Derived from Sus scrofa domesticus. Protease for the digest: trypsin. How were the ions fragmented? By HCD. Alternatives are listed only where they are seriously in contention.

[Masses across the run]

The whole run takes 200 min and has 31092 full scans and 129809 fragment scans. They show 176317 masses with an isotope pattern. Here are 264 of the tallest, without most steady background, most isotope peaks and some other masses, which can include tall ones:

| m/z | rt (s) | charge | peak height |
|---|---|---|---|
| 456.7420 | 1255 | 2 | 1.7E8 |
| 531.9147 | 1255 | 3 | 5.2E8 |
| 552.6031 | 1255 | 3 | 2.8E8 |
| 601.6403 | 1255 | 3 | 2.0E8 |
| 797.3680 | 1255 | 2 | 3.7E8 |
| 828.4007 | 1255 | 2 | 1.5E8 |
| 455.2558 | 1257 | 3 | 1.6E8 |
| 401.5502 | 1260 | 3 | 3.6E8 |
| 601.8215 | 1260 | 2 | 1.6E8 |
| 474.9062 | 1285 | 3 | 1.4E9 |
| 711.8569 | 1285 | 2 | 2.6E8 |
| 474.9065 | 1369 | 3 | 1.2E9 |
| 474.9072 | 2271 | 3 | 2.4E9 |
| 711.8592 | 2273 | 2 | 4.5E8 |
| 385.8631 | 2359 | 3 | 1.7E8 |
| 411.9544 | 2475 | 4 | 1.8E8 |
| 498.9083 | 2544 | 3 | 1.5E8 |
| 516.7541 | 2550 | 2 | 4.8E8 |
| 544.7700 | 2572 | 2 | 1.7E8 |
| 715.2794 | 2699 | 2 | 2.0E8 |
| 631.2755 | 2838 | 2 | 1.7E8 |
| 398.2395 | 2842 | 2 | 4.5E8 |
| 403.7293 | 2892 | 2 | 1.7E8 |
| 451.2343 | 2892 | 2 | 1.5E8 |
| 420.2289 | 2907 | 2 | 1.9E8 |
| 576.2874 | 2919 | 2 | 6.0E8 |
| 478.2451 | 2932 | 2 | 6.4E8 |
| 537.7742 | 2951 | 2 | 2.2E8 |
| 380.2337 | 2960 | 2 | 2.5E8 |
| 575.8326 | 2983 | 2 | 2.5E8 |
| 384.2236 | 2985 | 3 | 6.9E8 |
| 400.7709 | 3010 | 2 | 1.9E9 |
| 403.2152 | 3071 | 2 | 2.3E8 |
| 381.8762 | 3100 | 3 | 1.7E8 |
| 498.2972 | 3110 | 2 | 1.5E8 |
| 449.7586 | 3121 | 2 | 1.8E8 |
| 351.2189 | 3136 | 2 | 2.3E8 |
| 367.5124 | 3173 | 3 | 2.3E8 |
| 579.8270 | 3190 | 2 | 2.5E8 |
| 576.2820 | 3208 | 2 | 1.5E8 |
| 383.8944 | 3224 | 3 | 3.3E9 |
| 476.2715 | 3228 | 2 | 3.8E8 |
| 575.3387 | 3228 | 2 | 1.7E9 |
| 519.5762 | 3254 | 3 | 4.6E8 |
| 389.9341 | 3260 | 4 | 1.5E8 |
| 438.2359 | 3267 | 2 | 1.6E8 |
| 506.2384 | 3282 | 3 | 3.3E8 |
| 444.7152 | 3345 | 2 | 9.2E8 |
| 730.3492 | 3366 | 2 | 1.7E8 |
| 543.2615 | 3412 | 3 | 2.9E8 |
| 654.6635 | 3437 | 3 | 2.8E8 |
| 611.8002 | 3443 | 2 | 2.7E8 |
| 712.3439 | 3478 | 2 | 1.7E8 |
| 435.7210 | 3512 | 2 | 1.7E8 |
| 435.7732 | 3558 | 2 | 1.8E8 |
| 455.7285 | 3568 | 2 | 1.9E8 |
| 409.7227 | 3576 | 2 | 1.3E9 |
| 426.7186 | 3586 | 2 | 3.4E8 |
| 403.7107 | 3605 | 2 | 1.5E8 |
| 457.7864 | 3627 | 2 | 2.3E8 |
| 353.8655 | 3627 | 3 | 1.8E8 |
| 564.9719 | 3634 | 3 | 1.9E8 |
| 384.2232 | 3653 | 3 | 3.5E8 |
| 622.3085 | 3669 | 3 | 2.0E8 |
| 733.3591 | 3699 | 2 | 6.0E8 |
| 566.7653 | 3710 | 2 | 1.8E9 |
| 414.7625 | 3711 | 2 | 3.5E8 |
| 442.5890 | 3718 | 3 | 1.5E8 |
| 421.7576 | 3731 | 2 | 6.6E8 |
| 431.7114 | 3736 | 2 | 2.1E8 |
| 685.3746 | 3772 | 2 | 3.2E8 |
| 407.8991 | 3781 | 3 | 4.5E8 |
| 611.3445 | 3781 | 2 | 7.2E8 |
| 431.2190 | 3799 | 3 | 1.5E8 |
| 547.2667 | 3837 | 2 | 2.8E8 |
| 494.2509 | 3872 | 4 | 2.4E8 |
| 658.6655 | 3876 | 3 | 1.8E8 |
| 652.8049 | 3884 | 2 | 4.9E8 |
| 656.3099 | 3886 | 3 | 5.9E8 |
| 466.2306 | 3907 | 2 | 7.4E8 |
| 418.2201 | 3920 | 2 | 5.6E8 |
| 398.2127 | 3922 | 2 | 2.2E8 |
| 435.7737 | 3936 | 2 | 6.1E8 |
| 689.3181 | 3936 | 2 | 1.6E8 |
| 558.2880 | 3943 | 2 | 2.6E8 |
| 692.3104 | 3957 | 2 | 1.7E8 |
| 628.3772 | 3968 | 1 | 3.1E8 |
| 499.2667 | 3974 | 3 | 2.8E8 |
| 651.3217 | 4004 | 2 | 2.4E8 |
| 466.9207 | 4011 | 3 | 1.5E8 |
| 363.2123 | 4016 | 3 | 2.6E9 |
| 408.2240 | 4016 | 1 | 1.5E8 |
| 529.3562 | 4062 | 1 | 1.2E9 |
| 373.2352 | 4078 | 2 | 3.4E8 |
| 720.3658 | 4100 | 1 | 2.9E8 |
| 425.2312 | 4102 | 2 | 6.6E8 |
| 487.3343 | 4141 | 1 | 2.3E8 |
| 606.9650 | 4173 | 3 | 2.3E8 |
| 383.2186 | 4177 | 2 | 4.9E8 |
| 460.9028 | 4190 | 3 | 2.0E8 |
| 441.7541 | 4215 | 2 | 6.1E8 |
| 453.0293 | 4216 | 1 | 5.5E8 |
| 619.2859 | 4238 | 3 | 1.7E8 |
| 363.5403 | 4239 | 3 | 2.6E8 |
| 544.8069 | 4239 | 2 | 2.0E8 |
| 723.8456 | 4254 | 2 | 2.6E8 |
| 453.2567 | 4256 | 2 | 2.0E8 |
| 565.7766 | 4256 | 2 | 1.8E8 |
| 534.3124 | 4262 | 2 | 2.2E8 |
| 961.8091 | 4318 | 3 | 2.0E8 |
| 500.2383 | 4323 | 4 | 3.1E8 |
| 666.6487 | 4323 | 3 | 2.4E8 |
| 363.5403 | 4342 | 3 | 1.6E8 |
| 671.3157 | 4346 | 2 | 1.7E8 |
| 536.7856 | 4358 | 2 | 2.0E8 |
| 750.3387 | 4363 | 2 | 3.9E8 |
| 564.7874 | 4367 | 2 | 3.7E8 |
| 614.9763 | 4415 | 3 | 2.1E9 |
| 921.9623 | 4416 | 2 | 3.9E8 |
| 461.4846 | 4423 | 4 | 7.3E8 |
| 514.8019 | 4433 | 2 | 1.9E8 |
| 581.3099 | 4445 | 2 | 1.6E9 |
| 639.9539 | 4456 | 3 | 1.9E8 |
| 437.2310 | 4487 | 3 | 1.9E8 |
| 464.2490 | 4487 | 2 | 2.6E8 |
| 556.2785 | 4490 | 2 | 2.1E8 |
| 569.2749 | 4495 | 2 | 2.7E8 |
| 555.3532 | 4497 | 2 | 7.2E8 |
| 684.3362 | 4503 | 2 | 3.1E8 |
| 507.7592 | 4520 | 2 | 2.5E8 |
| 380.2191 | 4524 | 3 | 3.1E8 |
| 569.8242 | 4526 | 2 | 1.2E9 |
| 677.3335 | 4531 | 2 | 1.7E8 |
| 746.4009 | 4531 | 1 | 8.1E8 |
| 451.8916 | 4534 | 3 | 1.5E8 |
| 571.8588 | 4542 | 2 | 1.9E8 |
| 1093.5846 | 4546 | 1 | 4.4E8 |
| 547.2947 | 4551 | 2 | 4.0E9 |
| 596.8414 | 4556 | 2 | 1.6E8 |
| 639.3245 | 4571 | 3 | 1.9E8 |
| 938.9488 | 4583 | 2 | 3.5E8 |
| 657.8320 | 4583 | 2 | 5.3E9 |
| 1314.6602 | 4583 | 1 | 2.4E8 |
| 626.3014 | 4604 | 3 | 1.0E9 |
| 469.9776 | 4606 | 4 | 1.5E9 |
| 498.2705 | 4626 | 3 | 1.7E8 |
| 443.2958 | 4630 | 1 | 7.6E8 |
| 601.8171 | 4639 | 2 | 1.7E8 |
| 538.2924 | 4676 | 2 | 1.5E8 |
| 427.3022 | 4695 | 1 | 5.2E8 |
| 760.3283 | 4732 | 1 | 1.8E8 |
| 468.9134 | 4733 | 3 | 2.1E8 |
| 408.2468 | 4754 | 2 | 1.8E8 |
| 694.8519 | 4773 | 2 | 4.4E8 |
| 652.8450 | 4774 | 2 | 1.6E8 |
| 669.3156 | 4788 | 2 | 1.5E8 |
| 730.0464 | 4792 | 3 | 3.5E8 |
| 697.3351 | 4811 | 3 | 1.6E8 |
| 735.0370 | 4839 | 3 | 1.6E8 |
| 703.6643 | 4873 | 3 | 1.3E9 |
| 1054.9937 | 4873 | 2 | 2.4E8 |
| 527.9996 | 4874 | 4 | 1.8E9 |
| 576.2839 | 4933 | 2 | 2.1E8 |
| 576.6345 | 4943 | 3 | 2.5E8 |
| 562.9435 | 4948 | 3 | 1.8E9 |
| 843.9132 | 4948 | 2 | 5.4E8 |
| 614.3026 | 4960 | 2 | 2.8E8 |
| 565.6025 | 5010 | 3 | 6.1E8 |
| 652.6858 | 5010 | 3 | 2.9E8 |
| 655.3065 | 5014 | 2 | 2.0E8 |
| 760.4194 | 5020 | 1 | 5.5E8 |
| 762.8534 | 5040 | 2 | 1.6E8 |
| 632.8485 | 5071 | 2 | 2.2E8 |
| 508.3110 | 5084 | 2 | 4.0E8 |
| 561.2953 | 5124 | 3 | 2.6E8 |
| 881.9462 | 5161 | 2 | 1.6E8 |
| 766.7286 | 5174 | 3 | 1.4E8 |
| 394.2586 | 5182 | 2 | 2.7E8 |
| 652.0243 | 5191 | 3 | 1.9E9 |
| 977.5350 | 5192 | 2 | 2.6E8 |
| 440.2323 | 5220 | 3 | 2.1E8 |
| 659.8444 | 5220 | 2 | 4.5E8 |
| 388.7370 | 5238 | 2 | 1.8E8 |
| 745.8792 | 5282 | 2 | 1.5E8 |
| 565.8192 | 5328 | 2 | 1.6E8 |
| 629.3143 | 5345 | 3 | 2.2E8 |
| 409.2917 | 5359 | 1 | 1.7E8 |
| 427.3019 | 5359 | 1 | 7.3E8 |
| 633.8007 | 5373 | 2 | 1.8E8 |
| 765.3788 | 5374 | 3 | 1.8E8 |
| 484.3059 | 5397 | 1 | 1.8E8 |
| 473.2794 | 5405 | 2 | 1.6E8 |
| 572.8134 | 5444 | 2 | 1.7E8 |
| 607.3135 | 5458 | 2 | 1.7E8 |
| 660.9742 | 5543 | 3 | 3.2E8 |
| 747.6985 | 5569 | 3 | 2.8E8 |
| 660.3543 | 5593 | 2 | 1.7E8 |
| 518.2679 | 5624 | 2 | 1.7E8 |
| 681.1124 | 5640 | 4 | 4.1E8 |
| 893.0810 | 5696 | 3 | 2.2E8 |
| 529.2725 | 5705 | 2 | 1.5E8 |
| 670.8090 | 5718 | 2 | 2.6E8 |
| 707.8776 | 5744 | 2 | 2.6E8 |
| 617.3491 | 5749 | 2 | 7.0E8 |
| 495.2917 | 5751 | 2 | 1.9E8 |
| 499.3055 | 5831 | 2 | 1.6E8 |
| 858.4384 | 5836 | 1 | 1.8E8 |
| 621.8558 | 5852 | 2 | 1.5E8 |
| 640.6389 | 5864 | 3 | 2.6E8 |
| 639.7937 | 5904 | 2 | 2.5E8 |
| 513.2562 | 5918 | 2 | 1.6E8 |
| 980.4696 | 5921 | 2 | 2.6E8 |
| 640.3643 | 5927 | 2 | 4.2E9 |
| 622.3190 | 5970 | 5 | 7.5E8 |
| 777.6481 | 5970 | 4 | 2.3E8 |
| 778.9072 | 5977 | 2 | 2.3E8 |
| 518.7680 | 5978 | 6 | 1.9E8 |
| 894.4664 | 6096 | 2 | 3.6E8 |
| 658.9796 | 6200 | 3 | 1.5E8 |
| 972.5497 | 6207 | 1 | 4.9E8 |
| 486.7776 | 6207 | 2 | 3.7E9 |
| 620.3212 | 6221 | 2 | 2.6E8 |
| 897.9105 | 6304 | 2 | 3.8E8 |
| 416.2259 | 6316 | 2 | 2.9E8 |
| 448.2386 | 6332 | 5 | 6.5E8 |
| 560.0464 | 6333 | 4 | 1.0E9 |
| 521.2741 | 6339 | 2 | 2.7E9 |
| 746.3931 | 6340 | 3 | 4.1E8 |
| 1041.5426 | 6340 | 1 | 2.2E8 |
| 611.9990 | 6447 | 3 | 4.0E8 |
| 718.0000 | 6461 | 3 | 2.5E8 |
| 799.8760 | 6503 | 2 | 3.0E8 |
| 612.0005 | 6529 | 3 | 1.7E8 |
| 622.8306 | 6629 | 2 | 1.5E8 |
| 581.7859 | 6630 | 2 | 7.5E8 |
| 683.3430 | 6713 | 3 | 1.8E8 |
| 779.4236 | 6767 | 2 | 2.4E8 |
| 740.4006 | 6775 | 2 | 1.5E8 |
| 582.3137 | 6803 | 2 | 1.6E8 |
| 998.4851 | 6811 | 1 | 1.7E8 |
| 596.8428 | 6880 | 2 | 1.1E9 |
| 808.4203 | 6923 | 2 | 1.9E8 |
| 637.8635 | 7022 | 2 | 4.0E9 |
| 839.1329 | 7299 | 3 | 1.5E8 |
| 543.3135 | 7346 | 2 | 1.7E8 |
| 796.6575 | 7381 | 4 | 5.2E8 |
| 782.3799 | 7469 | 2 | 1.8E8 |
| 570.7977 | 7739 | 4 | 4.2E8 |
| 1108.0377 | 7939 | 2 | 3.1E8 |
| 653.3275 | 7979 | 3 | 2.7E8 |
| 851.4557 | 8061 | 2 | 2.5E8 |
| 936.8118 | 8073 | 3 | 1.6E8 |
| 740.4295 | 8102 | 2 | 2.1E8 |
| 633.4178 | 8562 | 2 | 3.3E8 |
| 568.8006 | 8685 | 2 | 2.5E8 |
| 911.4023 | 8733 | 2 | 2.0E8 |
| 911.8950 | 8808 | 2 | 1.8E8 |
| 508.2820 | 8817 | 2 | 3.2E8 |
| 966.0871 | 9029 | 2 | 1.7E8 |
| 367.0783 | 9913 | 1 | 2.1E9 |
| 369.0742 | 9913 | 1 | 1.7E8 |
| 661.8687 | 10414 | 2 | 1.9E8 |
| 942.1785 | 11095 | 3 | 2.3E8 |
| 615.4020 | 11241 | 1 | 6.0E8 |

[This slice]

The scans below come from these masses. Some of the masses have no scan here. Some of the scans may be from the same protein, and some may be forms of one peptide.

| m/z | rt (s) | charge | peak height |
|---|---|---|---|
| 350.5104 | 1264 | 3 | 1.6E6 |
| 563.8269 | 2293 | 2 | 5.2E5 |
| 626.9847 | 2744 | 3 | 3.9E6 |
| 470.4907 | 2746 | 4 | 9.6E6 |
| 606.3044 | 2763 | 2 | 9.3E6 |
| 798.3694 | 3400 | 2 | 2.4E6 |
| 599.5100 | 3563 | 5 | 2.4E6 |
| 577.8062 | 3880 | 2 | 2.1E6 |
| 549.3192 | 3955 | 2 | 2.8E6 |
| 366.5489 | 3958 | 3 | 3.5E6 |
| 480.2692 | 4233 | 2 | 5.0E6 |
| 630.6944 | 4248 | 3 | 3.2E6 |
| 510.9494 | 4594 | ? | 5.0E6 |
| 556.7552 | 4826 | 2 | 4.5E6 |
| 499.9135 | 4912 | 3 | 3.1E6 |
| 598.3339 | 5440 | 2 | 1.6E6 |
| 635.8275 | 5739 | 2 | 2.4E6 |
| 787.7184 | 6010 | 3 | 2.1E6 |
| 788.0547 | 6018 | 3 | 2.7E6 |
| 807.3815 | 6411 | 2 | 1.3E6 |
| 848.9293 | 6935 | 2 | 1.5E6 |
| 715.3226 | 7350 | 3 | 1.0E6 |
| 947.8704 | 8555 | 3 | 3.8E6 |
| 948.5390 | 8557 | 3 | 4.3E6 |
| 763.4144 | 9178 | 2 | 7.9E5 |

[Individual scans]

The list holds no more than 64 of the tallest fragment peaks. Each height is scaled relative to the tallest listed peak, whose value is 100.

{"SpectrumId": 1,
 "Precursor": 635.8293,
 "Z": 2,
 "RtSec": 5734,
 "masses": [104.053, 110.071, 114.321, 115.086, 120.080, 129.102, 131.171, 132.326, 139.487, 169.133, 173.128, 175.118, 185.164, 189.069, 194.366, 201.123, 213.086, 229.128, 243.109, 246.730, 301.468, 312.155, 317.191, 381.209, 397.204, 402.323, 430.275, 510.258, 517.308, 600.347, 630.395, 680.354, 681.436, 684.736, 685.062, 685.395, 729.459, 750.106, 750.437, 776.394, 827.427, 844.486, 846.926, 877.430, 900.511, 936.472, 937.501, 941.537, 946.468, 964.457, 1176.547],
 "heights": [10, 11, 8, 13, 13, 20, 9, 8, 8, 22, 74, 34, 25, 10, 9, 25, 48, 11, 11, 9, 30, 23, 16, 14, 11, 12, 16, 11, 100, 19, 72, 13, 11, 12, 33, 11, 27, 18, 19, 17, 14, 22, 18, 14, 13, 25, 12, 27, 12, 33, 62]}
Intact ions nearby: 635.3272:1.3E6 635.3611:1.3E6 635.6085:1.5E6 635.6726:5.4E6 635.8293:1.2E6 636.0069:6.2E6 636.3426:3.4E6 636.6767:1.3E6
Annotated peaks: 120.08 -> Imm-F, 129.10 -> y1-H2O, 173.13 -> a2, 201.12 -> b2, 381.21 -> y3, 510.26 -> y4, 680.35 -> y6, 827.43 -> y7
Candidate peptides:
1. SINQFAVEFSK via the M+1 peak, 80%
2. another sequence or form, 20%
Source protein: Serpin B10 (SERPINB10, A0A4X1TSR5), if the peptide is right

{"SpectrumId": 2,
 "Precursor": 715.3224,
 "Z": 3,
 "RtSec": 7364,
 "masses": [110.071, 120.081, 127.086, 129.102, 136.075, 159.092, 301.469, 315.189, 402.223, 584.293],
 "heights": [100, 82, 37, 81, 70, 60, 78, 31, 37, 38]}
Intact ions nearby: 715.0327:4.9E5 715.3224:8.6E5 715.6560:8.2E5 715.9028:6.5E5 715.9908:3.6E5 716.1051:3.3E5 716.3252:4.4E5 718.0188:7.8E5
Annotated peaks: 159.09 -> Imm-W
Candidate peptides:
1. KEEEDDDM(+15.99)KELETWAGSI via the M+3 peak, 40%
2. another sequence or form, 60%
Source protein: Charged multivesicular body protein 4B (CHMP4B, A0A8D1RU63), if the peptide is right

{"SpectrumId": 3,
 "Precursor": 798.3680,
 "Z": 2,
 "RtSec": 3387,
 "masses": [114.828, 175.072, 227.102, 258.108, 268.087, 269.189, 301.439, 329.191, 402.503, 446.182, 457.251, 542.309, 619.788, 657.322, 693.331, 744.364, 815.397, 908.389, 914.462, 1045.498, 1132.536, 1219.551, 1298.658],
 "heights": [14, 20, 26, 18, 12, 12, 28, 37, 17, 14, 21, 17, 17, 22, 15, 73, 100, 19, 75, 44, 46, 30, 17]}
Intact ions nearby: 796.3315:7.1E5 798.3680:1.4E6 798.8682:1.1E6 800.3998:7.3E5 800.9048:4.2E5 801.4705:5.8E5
Annotated peaks: 175.07 -> b2, 258.11 -> b3-H2O, 329.19 -> y3, 446.18 -> b5-H2O, 457.25 -> y4, 657.32 -> y6, 744.36 -> y7, 815.40 -> y8, 914.46 -> y9, 1045.50 -> y10, 1132.54 -> y11, 1219.55 -> y12
Candidate peptides:
1. SSTTSSMVASAEQPGR, 99%
Source protein: Protein phosphatase 1, regulatory (Inhibitor) subunit 2 (PPP1R2, A0A0B8RZ91)

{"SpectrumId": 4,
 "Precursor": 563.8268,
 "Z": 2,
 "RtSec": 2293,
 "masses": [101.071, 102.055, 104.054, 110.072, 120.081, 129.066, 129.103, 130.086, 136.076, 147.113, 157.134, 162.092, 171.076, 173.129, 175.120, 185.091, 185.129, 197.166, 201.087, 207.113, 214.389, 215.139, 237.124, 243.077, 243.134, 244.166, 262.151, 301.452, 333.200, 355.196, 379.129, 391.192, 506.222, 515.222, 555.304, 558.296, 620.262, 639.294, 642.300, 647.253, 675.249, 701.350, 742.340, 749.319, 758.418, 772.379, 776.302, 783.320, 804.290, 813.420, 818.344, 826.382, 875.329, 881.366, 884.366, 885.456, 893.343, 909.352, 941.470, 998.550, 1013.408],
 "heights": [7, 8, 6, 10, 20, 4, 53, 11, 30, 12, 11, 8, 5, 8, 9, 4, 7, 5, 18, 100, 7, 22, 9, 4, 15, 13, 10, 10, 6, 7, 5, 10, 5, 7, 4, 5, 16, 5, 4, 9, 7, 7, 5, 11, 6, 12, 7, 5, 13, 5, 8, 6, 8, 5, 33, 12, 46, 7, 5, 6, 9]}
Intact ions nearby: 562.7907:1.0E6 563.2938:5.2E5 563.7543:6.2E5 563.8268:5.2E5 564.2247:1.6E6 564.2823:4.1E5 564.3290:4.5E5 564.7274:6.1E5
Annotated peaks: 102.06 -> Imm-E, 129.10 -> y1-H2O, 130.09 -> y1-NH3, 147.11 -> y1, 244.17 -> y2, 333.20 -> b7-H2O 2+, 355.20 -> y3-H2O, 555.30 -> precursor-NH3 2+, 701.35 -> y7, 772.38 -> y8, 885.46 -> y9, 998.55 -> y10
Candidate peptides:
1. KLIAAEGAEPK, 90%
Source protein: Protein phosphatase 1, regulatory (Inhibitor) subunit 2 (PPP1R2, A0A0B8RZ91)

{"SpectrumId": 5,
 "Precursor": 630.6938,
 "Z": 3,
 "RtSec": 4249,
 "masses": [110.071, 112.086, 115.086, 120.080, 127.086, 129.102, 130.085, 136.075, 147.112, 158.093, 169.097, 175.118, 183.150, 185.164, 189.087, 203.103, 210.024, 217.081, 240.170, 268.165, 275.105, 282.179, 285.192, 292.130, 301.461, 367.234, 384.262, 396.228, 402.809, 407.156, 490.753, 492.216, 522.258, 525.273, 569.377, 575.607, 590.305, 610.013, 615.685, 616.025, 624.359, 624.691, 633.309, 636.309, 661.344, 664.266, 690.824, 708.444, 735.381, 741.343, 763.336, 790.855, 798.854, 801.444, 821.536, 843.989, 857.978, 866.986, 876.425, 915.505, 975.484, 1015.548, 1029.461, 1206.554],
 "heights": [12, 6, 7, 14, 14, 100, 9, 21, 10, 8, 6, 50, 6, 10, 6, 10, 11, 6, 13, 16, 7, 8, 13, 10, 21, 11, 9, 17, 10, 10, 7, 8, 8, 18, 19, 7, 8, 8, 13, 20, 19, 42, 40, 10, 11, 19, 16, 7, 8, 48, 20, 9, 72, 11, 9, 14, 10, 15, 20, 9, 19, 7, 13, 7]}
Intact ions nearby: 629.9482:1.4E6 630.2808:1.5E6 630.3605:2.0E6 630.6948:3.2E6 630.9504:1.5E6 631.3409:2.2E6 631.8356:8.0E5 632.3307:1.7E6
Annotated peaks: 112.09 -> Imm-R-NH3, 136.08 -> Imm-Y, 158.09 -> y1-NH3, 175.12 -> y1, 282.18 -> PIA internal, 285.19 -> y5 2+, 490.75 -> b10 2+, 522.26 -> b4, 569.38 -> y5, 624.36 -> precursor-H2O 3+, 624.69 -> precursor-NH3 3+, 636.31 -> b6, 708.44 -> y6-NH3, 735.38 -> b7, 801.44 -> b16 2+, 821.54 -> y7-NH3, 857.98 -> b17 2+, 866.99 -> y17 2+
Candidate peptides:
1. RTTYGGVSGTAIRPIALR via the M+1 peak, 90%
Source protein: Dihydropyrimidine dehydrogenase [NADP(+)] (DPYD, Q28943)

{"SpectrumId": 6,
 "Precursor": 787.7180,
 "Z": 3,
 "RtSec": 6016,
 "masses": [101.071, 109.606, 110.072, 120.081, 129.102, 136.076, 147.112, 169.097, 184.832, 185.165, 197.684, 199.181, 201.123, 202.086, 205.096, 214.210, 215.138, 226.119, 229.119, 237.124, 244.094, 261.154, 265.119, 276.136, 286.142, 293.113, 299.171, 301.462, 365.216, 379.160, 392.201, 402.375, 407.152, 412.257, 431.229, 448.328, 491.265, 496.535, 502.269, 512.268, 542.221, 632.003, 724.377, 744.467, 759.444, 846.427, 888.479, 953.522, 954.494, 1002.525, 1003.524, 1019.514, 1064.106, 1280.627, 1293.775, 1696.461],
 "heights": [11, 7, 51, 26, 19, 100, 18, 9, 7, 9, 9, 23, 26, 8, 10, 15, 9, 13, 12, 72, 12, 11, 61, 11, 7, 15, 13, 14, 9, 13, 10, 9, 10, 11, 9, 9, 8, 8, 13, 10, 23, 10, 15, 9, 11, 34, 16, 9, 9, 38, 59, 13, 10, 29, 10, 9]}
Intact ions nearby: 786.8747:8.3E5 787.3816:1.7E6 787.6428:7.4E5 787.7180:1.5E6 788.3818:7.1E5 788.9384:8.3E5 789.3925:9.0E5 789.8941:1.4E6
Annotated peaks: 101.07 -> Imm-Q, 120.08 -> Imm-F, 129.10 -> y1-H2O, 136.08 -> Imm-Y, 147.11 -> y1, 237.12 -> a2, 265.12 -> b2, 299.17 -> GQI internal, 759.44 -> y7, 846.43 -> y15 2+, 888.48 -> y8, 1019.51 -> y9, 1280.63 -> y11
Candidate peptides:
1. TYFGAEPQSVNFMEASGQIRK via the M+1 peak, 90%
Source protein: Serpin B10 (SERPINB10, A0A4X1TSR5)

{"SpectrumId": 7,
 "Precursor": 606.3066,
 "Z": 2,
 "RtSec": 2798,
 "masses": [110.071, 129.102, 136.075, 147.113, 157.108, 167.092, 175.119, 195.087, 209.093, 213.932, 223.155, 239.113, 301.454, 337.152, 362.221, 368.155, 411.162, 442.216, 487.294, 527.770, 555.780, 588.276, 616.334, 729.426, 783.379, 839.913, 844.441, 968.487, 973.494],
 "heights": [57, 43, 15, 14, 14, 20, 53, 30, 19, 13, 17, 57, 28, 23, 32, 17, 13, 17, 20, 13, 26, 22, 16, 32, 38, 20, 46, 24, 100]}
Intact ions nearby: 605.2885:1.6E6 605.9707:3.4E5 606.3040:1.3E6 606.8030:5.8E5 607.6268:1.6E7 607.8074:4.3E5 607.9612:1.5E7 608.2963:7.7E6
Annotated peaks: 110.07 -> Imm-H, 157.11 -> y1-H2O, 175.12 -> y1, 239.11 -> b2, 368.16 -> b3, 487.29 -> y4, 555.78 -> y9 2+, 616.33 -> y5, 729.43 -> y6, 844.44 -> y7, 973.49 -> y8
Candidate peptides:
1. THEDIEAQIR, 99%
Source protein: Splicing factor 3B subunit 1 (SF3B1, A0A0B8RVI6)

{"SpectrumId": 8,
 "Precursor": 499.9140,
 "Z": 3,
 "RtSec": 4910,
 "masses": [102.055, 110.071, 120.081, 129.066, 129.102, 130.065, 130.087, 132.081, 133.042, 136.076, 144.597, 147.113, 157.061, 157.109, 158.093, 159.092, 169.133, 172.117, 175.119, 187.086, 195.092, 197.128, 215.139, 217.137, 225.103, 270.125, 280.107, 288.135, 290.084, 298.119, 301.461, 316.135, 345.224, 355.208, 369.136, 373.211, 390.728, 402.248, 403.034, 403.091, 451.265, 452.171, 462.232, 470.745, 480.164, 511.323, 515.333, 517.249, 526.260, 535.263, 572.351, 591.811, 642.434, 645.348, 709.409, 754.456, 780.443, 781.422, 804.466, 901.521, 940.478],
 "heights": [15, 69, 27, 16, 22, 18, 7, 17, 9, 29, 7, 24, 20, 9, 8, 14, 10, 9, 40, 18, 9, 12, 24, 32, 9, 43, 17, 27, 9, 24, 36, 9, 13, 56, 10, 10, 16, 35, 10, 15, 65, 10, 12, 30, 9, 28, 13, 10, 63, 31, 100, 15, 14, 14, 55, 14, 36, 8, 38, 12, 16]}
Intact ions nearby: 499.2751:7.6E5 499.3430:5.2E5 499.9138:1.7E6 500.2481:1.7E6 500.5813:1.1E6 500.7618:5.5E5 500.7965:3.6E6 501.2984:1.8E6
Annotated peaks: 102.06 -> a1, 110.07 -> Imm-H, 133.04 -> Imm-C(cam), 157.11 -> y1-H2O, 158.09 -> y1-NH3, 159.09 -> Imm-W, 175.12 -> y1, 288.14 -> a2, 298.12 -> b2-H2O, 345.22 -> y3, 355.21 -> y7 2+, 369.14 -> C(+57.02)AH internal, 390.73 -> y8 2+, 402.25 -> y4, 462.23 -> y9-NH3 2+, 470.75 -> y9 2+, 515.33 -> y5, 526.26 -> y10-H2O 2+, 535.26 -> y10 2+, 572.35 -> y6, 591.81 -> y11 2+, 709.41 -> y7, 780.44 -> y8, 940.48 -> y9
Candidate peptides:
1. EWIEC(+57.02)AHGIGGIR, 99%
Source protein: NADH dehydrogenase [ubiquinone] iron-sulfur protein 5 (NDUFS5, A0A4X1VX77)

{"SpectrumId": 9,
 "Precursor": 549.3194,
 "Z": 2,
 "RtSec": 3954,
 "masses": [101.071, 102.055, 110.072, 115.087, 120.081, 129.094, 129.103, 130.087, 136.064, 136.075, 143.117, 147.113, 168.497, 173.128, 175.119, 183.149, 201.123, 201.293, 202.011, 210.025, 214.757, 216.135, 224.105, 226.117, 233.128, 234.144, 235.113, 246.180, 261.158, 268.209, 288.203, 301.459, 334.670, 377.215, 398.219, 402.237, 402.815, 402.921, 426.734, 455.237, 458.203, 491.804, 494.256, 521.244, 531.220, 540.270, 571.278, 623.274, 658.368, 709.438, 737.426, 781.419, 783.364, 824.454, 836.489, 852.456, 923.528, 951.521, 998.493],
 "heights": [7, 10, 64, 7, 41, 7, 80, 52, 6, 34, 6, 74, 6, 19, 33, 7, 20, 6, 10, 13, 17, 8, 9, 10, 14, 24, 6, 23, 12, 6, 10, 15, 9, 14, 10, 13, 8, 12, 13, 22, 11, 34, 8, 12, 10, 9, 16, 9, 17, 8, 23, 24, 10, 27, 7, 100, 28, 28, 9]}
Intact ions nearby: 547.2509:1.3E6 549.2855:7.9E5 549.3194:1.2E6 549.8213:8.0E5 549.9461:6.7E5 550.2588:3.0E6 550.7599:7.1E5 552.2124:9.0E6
Annotated peaks: 102.06 -> Imm-E, 129.10 -> y1-H2O, 130.09 -> y1-NH3, 147.11 -> y1, 246.18 -> y2, 334.67 -> b6 2+, 426.73 -> b8 2+, 458.20 -> b4, 491.80 -> y9 2+, 571.28 -> b5, 781.42 -> b7, 852.46 -> b8, 923.53 -> a9, 951.52 -> b9
Candidate peptides:
1. DGERLPLAVK, 99%
Source protein: Coatomer subunit beta' (COPB2, A0A8D1C0Z3)

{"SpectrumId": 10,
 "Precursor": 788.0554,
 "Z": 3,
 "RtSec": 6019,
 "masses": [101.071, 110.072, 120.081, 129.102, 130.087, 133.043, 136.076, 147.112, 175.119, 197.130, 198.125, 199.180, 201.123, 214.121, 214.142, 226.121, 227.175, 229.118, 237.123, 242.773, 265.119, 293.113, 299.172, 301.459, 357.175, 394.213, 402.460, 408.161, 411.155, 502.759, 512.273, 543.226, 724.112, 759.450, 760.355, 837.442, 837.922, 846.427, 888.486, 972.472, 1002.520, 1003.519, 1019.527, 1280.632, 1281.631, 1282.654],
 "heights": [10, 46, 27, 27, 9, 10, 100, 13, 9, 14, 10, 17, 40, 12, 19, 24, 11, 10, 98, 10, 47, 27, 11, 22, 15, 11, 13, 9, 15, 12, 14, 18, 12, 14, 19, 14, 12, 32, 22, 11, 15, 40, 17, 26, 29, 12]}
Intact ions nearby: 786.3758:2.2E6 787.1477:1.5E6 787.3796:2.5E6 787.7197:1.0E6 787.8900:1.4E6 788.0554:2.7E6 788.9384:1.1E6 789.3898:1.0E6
Annotated peaks: 101.07 -> Imm-Q, 120.08 -> Imm-F, 129.10 -> y1-H2O, 130.09 -> y1-NH3, 136.08 -> Imm-Y, 147.11 -> y1, 237.12 -> a2, 265.12 -> b2, 299.17 -> GQI internal, 759.45 -> y7, 837.92 -> y15-NH3 2+, 846.43 -> y15 2+, 888.49 -> y8, 1019.53 -> y9, 1280.63 -> y11, 1281.63 -> y11 isotope
Candidate peptides:
1. TYFGAEPQSVNFMEASGQIRK via the M+2 peak, 90%
Source protein: Serpin B10 (SERPINB10, A0A4X1TSR5)

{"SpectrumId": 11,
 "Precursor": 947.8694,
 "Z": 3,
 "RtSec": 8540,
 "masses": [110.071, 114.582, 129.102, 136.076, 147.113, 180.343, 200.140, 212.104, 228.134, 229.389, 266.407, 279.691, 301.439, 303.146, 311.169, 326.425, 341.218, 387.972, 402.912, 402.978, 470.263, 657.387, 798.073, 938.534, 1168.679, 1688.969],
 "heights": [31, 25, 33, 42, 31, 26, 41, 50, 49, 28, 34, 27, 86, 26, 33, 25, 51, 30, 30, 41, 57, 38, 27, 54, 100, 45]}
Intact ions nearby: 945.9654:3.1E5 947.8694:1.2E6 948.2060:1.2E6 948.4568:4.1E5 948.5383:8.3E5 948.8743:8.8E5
Annotated peaks: 129.10 -> y1-H2O, 147.11 -> y1, 200.14 -> a2, 228.13 -> b2, 311.17 -> PNV internal, 341.22 -> b3, 470.26 -> b4, 657.39 -> y6, 1168.68 -> y11, 1688.97 -> y16
Candidate peptides:
1. NLLEISGPETVPLPNVPSITLPSKPTK, 90%
Source protein: Charged multivesicular body protein 4B (CHMP4B, A0A8D1RU63)

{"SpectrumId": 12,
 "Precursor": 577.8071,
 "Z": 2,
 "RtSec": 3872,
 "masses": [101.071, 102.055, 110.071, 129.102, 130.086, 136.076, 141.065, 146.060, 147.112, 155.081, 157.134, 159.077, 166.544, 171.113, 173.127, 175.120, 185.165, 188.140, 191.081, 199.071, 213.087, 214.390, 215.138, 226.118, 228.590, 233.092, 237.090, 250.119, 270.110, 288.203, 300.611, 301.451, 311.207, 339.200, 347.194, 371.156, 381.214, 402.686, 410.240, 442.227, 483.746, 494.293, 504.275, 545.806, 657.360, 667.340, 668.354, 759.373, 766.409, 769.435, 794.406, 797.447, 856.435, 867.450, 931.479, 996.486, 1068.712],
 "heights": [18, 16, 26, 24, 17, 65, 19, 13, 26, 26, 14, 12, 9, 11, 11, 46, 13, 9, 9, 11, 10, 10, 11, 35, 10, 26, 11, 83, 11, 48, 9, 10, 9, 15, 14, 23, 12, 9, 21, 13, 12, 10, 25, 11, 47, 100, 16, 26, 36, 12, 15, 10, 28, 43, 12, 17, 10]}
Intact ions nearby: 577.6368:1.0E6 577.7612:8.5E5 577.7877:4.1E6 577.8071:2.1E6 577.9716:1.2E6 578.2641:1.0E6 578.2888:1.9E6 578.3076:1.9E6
Annotated peaks: 101.07 -> Imm-Q, 129.10 -> y1-H2O, 130.09 -> y1-NH3, 147.11 -> y1, 171.11 -> b2, 381.21 -> y3, 483.75 -> y9-H2O 2+, 494.29 -> y4, 668.35 -> y6, 856.44 -> y8
Candidate peptides:
1. IGQTSSSLSFK, 90%
Source protein: Integrin alpha-2 (A0A480HGI9)
Likely interfering peptide: GTETVYSEIR, charge 2, m/z 577.79; its peaks: 159.08 -> b2, 175.12 -> y1, 288.20 -> y2, 504.28 -> y4, 667.34 -> y5, 766.41 -> y6, 867.45 -> y7

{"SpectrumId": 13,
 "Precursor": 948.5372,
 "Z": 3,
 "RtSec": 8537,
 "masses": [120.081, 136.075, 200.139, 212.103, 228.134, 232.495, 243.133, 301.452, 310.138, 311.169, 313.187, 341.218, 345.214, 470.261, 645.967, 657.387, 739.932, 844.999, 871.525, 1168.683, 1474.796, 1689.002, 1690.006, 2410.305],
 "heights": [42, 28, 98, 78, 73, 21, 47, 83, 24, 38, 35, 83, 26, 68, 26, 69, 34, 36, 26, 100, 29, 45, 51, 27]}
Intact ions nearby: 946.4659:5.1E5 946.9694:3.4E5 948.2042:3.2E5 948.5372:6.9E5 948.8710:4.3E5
Annotated peaks: 200.14 -> a2, 212.10 -> PN internal, 228.13 -> b2, 243.13 -> LE internal, 311.17 -> PNV internal, 313.19 -> PSK internal, 341.22 -> b3, 345.21 -> y3, 470.26 -> b4, 657.39 -> y6, 739.93 -> y14 2+, 845.00 -> y16 2+, 871.53 -> y8, 1168.68 -> y11, 1689.00 -> y16, 1690.01 -> y16 isotope
Candidate peptides:
1. NLLEISGPETVPLPNVPSITLPSKPTK via the M+2 peak, 90%
Source protein: Charged multivesicular body protein 4B (CHMP4B, A0A8D1RU63)

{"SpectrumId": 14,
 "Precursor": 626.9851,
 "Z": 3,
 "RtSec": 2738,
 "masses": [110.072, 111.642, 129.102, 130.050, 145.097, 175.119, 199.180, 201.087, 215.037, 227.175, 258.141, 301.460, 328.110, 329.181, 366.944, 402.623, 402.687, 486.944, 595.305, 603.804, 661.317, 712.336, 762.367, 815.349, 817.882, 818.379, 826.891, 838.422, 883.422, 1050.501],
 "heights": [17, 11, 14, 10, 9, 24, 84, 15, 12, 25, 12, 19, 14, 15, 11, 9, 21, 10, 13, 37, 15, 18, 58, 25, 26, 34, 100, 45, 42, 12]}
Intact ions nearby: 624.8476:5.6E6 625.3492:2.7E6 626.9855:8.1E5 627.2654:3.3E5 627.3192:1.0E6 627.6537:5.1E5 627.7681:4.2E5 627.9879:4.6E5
Annotated peaks: 110.07 -> Imm-H, 175.12 -> y1, 199.18 -> a2, 227.18 -> b2, 595.31 -> y10-NH3 2+, 603.80 -> y10 2+, 661.32 -> y11 2+, 762.37 -> y13 2+, 817.88 -> y14-H2O 2+, 818.38 -> y14-NH3 2+, 826.89 -> y14 2+, 838.42 -> y7, 883.42 -> y15 2+, 1050.50 -> y9
Candidate peptides:
1. LLETTDRPDGHQNNLR, 99%
Source protein: Importin subunit beta-1 (A0A4X1UNJ1)

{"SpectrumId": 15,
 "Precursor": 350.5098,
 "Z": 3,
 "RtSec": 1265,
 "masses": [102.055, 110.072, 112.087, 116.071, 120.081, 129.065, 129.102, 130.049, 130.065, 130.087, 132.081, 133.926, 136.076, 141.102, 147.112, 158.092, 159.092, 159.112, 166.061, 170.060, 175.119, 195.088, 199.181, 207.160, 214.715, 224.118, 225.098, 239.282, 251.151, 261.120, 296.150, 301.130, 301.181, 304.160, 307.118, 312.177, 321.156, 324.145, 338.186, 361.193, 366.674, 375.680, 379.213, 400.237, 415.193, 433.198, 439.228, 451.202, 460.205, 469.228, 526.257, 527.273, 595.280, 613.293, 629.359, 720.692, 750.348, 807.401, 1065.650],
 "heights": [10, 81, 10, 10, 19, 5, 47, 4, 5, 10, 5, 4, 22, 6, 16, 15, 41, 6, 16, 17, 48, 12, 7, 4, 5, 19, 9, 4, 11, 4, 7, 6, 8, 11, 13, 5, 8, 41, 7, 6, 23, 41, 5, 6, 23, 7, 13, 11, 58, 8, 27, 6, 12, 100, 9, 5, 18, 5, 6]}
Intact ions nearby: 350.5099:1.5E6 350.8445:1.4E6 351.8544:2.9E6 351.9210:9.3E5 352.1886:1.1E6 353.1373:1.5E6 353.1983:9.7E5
Annotated peaks: 110.07 -> Imm-H, 112.09 -> Imm-R-NH3, 136.08 -> Imm-Y, 158.09 -> y1-NH3, 159.09 -> Imm-W, 175.12 -> y1, 225.10 -> HS internal, 296.15 -> WH-CO internal, 321.16 -> y2-NH3, 324.15 -> WH internal, 338.19 -> y2, 366.67 -> y6-H2O 2+, 375.68 -> y6 2+, 439.23 -> y3, 460.21 -> y7-NH3 2+, 526.26 -> y4, 595.28 -> y5-H2O, 613.29 -> y5, 750.35 -> y6
Candidate peptides:
1. IWHSSTYR, 99%
Source protein: Coatomer subunit beta' (COPB2, A0A8D1C0Z3)

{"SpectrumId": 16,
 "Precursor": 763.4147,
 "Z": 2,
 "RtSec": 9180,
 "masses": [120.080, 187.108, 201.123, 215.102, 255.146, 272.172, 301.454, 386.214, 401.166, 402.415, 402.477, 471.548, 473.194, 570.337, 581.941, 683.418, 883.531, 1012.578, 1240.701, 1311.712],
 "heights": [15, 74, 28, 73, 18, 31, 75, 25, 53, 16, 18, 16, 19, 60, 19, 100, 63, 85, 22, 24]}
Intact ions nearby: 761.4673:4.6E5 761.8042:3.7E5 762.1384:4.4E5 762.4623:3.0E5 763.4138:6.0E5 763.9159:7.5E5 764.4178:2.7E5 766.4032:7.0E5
Annotated peaks: 187.11 -> a2, 201.12 -> SI internal, 215.10 -> b2, 255.15 -> y2-NH3, 272.17 -> y2, 386.21 -> y3, 401.17 -> b4, 570.34 -> y5, 683.42 -> y6, 883.53 -> y8, 1012.58 -> y9
Candidate peptides:
1. DVADIESILALNPR, 99%
Source protein: Dihydropyrimidine dehydrogenase [NADP(+)] (DPYD, Q28943)

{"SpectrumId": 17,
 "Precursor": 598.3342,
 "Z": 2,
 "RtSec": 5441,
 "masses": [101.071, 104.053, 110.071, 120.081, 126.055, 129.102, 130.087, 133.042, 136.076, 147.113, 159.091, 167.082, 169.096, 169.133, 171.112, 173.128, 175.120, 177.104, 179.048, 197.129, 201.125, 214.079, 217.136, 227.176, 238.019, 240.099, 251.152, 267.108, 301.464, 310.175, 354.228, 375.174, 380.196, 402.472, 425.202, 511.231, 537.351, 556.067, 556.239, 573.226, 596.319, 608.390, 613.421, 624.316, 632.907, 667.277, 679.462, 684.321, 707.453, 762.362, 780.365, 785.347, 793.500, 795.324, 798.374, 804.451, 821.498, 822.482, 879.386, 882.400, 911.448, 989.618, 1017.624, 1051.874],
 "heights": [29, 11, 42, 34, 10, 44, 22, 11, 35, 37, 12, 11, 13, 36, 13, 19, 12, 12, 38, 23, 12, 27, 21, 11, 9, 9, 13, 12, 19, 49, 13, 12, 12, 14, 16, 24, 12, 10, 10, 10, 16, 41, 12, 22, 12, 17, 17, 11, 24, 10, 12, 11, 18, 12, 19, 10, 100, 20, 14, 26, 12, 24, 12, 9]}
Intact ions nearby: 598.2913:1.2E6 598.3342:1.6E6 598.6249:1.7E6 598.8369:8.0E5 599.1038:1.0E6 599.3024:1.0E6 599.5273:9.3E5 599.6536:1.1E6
Annotated peaks: 133.04 -> Imm-C(cam), 179.05 -> y1, 354.23 -> b7 2+, 375.17 -> y3, 537.35 -> b5, 608.39 -> b6, 679.46 -> a7, 707.45 -> b7, 793.50 -> a8, 821.50 -> b8, 1017.62 -> b10
Candidate peptides:
1. RGLPLAVNPVC(+57.02), 98%
Source protein: Dihydropyrimidine dehydrogenase [NADP(+)] (DPYD, Q28943)

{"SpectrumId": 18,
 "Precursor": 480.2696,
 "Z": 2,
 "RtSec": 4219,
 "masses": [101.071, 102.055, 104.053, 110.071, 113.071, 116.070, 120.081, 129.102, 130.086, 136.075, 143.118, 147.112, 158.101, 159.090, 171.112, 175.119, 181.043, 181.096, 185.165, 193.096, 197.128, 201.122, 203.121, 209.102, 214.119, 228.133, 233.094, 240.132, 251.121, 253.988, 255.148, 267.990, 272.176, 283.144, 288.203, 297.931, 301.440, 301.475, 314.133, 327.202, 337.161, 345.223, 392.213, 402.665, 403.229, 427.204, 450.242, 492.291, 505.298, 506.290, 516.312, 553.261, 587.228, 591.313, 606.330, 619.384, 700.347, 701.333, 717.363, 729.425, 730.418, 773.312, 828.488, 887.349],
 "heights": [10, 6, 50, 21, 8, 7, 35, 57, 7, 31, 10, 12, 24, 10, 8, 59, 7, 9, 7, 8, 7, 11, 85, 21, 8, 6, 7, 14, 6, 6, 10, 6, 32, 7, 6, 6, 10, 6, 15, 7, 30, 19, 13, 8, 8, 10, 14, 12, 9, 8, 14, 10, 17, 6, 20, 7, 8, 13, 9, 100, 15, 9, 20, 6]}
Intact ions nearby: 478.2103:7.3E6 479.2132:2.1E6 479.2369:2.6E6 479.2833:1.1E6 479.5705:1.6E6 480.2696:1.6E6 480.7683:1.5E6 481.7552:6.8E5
Annotated peaks: 102.06 -> Imm-E, 104.05 -> Imm-M, 175.12 -> y1, 203.12 -> a2, 214.12 -> VGG internal, 327.20 -> GGVL internal, 403.23 -> y3, 516.31 -> y4, 729.43 -> y7, 828.49 -> y8
Candidate peptides:
1. MVGGVLVER, 80%
2. another sequence or form, 20%
Source protein: Prefoldin subunit 2 (PFDN2, A0A8D1XU91), if the peptide is right
Likely interfering peptide: AHQLVMEGYNWC(+57.02)HDR, charge 4, m/z 479.71; its peaks: 209.10 -> b2, 337.16 -> b3, 427.20 -> y3, 450.24 -> b4, 773.31 -> y5

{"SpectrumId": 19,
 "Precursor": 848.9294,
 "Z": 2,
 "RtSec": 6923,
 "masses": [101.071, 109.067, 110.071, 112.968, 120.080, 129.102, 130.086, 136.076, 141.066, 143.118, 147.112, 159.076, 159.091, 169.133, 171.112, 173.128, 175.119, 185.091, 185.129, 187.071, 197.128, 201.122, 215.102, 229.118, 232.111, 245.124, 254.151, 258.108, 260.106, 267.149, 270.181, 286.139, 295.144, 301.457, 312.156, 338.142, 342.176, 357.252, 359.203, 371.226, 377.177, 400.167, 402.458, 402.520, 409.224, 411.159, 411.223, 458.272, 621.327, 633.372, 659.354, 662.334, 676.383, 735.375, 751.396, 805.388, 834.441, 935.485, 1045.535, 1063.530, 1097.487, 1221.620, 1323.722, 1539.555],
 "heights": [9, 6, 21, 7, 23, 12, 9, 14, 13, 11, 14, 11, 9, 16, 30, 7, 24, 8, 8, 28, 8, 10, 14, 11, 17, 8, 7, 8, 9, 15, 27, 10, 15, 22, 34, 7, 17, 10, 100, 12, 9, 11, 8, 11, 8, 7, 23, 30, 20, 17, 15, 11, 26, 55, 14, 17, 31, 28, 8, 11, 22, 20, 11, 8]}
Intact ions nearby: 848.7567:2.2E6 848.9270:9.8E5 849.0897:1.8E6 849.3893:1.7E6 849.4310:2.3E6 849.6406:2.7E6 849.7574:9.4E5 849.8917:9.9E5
Annotated peaks: 101.07 -> Imm-Q, 110.07 -> Imm-H, 120.08 -> Imm-F, 129.10 -> y1-H2O, 130.09 -> y1-NH3, 141.07 -> b2-H2O, 147.11 -> y1, 159.08 -> b2, 159.09 -> Imm-W, 409.22 -> ATVH internal, 735.38 -> y5, 834.44 -> y6, 935.49 -> y7, 1221.62 -> y10
Candidate peptides:
1. TGFGLTNATVHHQWK, 90%
Source protein: Carbamoyl-phosphate synthase [ammonia], mitochondrial (A0A481B0J7)

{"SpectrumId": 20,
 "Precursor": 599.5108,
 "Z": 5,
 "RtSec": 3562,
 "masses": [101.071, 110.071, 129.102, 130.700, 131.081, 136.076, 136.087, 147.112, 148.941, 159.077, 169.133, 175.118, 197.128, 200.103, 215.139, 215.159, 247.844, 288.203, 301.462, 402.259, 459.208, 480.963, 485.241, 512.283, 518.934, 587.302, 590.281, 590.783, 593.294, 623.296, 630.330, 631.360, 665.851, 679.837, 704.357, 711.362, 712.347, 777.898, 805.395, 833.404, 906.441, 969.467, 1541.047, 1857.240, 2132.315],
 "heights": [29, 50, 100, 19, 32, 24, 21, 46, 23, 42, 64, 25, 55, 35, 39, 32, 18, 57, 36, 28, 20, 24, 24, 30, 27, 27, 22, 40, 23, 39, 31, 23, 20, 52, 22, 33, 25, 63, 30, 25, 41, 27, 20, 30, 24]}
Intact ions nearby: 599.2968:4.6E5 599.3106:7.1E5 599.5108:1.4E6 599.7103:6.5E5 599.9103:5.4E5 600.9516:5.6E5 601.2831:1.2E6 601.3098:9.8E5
Annotated peaks: 101.07 -> Imm-Q, 110.07 -> Imm-H, 129.10 -> y1-H2O, 131.08 -> a2, 147.11 -> y1, 159.08 -> b2, 518.93 -> y14 3+, 623.30 -> y11 2+, 679.84 -> y12 2+, 704.36 -> y6, 777.90 -> y14 2+, 805.40 -> y7
Candidate peptides:
1. SAAQQELAGKPASPTPVIMATHTGNKEEK via the M+2 peak, 90%
Source protein: Coatomer subunit beta' (COPB2, A0A8D1C0Z3)

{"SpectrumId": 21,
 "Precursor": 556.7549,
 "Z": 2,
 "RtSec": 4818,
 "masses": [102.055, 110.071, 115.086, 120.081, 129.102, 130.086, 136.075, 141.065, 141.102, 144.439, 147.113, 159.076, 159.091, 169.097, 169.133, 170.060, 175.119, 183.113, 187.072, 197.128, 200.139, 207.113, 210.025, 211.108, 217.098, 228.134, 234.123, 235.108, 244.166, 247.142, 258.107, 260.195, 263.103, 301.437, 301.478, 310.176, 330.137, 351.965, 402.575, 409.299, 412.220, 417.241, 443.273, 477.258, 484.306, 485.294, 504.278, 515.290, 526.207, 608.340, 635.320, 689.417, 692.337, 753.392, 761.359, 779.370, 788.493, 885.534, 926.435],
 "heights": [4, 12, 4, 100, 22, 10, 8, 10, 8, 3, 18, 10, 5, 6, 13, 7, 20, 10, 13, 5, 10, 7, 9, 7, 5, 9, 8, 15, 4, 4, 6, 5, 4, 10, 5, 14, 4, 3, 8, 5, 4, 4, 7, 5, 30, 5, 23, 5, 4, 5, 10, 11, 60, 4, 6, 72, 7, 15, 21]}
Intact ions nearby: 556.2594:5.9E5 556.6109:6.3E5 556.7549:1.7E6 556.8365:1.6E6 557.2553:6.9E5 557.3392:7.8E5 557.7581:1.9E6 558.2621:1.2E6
Annotated peaks: 102.06 -> Imm-E, 120.08 -> Imm-F, 159.08 -> a2, 175.12 -> y1, 187.07 -> b2, 207.11 -> FS-CO internal, 217.10 -> FS-H2O internal, 235.11 -> FS internal, 263.10 -> DF internal, 417.24 -> y3, 504.28 -> y4, 635.32 -> y5, 692.34 -> y6, 761.36 -> y7-H2O, 779.37 -> y7, 926.44 -> y8
Candidate peptides:
1. ADFSGMSLER, 99%
Source protein: Serpin B10 (SERPINB10, A0A4X1TSR5)

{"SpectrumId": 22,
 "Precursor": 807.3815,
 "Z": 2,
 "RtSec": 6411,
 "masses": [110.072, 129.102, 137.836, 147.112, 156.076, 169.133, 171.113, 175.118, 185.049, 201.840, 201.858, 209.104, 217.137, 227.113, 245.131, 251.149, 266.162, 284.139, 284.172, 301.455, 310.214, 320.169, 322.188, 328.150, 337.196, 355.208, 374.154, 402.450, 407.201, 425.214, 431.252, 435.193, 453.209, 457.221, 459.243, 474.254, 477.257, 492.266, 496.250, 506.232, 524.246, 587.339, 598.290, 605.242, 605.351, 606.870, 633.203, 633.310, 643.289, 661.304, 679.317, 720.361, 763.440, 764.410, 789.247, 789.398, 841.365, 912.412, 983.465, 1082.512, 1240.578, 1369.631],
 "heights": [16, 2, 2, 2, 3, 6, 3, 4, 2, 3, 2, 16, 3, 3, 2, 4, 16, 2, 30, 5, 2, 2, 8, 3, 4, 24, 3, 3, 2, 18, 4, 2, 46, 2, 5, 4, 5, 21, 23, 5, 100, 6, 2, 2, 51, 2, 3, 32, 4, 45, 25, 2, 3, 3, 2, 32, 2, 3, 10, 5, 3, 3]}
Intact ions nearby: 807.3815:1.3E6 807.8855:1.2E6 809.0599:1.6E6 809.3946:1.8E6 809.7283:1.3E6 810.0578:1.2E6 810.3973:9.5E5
Annotated peaks: 175.12 -> y1, 217.14 -> a2, 245.13 -> b2, 322.19 -> y2, 598.29 -> y4, 912.41 -> y7, 983.47 -> y8, 1082.51 -> y9, 1240.58 -> y11, 1369.63 -> y12
Candidate peptides:
1. LMEGTVAAQDEFFR, 90%
Source protein: Tyrosine-protein kinase (A0A8D1RUK3)

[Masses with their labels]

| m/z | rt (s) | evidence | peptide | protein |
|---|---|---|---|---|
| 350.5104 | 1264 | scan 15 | IWHSSTYR | COPB2 |
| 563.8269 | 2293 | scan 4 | KLIAAEGAEPK | PPP1R2 |
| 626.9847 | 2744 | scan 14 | LLETTDRPDGHQNNLR | Importin subunit beta-1 (A0A4X1UNJ1) |
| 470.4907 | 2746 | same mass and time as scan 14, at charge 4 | LLETTDRPDGHQNNLR | Importin subunit beta-1 (A0A4X1UNJ1) |
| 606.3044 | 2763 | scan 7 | THEDIEAQIR | SF3B1 |
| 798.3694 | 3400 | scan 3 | SSTTSSMVASAEQPGR | PPP1R2 |
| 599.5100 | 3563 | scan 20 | SAAQQELAGKPASPTPVIMATHTGNKEEK via the M+2 peak | COPB2 |
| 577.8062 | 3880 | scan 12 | IGQTSSSLSFK | Integrin alpha-2 (A0A480HGI9) |
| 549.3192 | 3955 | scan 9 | DGERLPLAVK | COPB2 |
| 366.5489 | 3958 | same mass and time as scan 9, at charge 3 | DGERLPLAVK | COPB2 |
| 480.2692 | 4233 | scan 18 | MVGGVLVER (uncertain) | PFDN2, if the peptide is right |
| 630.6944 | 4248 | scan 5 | RTTYGGVSGTAIRPIALR via the M+1 peak | DPYD |
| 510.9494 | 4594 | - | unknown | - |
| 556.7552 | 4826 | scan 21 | ADFSGMSLER | SERPINB10 |
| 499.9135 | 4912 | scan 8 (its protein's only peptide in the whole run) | EWIEC(+57.02)AHGIGGIR | NDUFS5 (rests on one peptide) |
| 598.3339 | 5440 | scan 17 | RGLPLAVNPVC(+57.02) | DPYD |
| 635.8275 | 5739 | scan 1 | SINQFAVEFSK via the M+1 peak (uncertain) | SERPINB10, if the peptide is right |
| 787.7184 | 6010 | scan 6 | TYFGAEPQSVNFMEASGQIRK via the M+1 peak | SERPINB10 |
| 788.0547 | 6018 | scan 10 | TYFGAEPQSVNFMEASGQIRK via the M+2 peak | SERPINB10 |
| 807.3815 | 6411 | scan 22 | LMEGTVAAQDEFFR | Tyrosine-protein kinase (A0A8D1RUK3) |
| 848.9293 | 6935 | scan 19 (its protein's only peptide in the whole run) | TGFGLTNATVHHQWK | Carbamoyl-phosphate synthase [ammonia], mitochondrial (A0A481B0J7) (rests on one peptide) |
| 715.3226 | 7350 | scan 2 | KEEEDDDM(+15.99)KELETWAGSI via the M+3 peak (only a guess) | CHMP4B, if the peptide is right |
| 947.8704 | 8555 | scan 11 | NLLEISGPETVPLPNVPSITLPSKPTK | CHMP4B |
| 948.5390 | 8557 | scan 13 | NLLEISGPETVPLPNVPSITLPSKPTK via the M+2 peak | CHMP4B |
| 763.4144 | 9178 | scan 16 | DVADIESILALNPR | DPYD |

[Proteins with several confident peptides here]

- Scans 3 and 4: 2 peptides of Protein phosphatase 1, regulatory (Inhibitor) subunit 2 (PPP1R2, A0A0B8RZ91). These scans cover residues 19-34 and 103-113 of its 204 residues.
- Scans 5, 16 and 17: 3 peptides of Dihydropyrimidine dehydrogenase [NADP(+)] (DPYD, Q28943). These scans cover residues 8-21, 759-776 and 1015-1025 of its 1025 residues.
- Scans 6, 10 and 21: 2 peptides of Serpin B10 (SERPINB10, A0A4X1TSR5). These scans cover residues 132-152 and 320-329 of its 397 residues. Scan 1 may belong here too.
- Scans 9, 15 and 20: 3 peptides of Coatomer subunit beta' (COPB2, A0A8D1C0Z3). These scans cover residues 255-262, 337-346 and 847-875 of its 907 residues.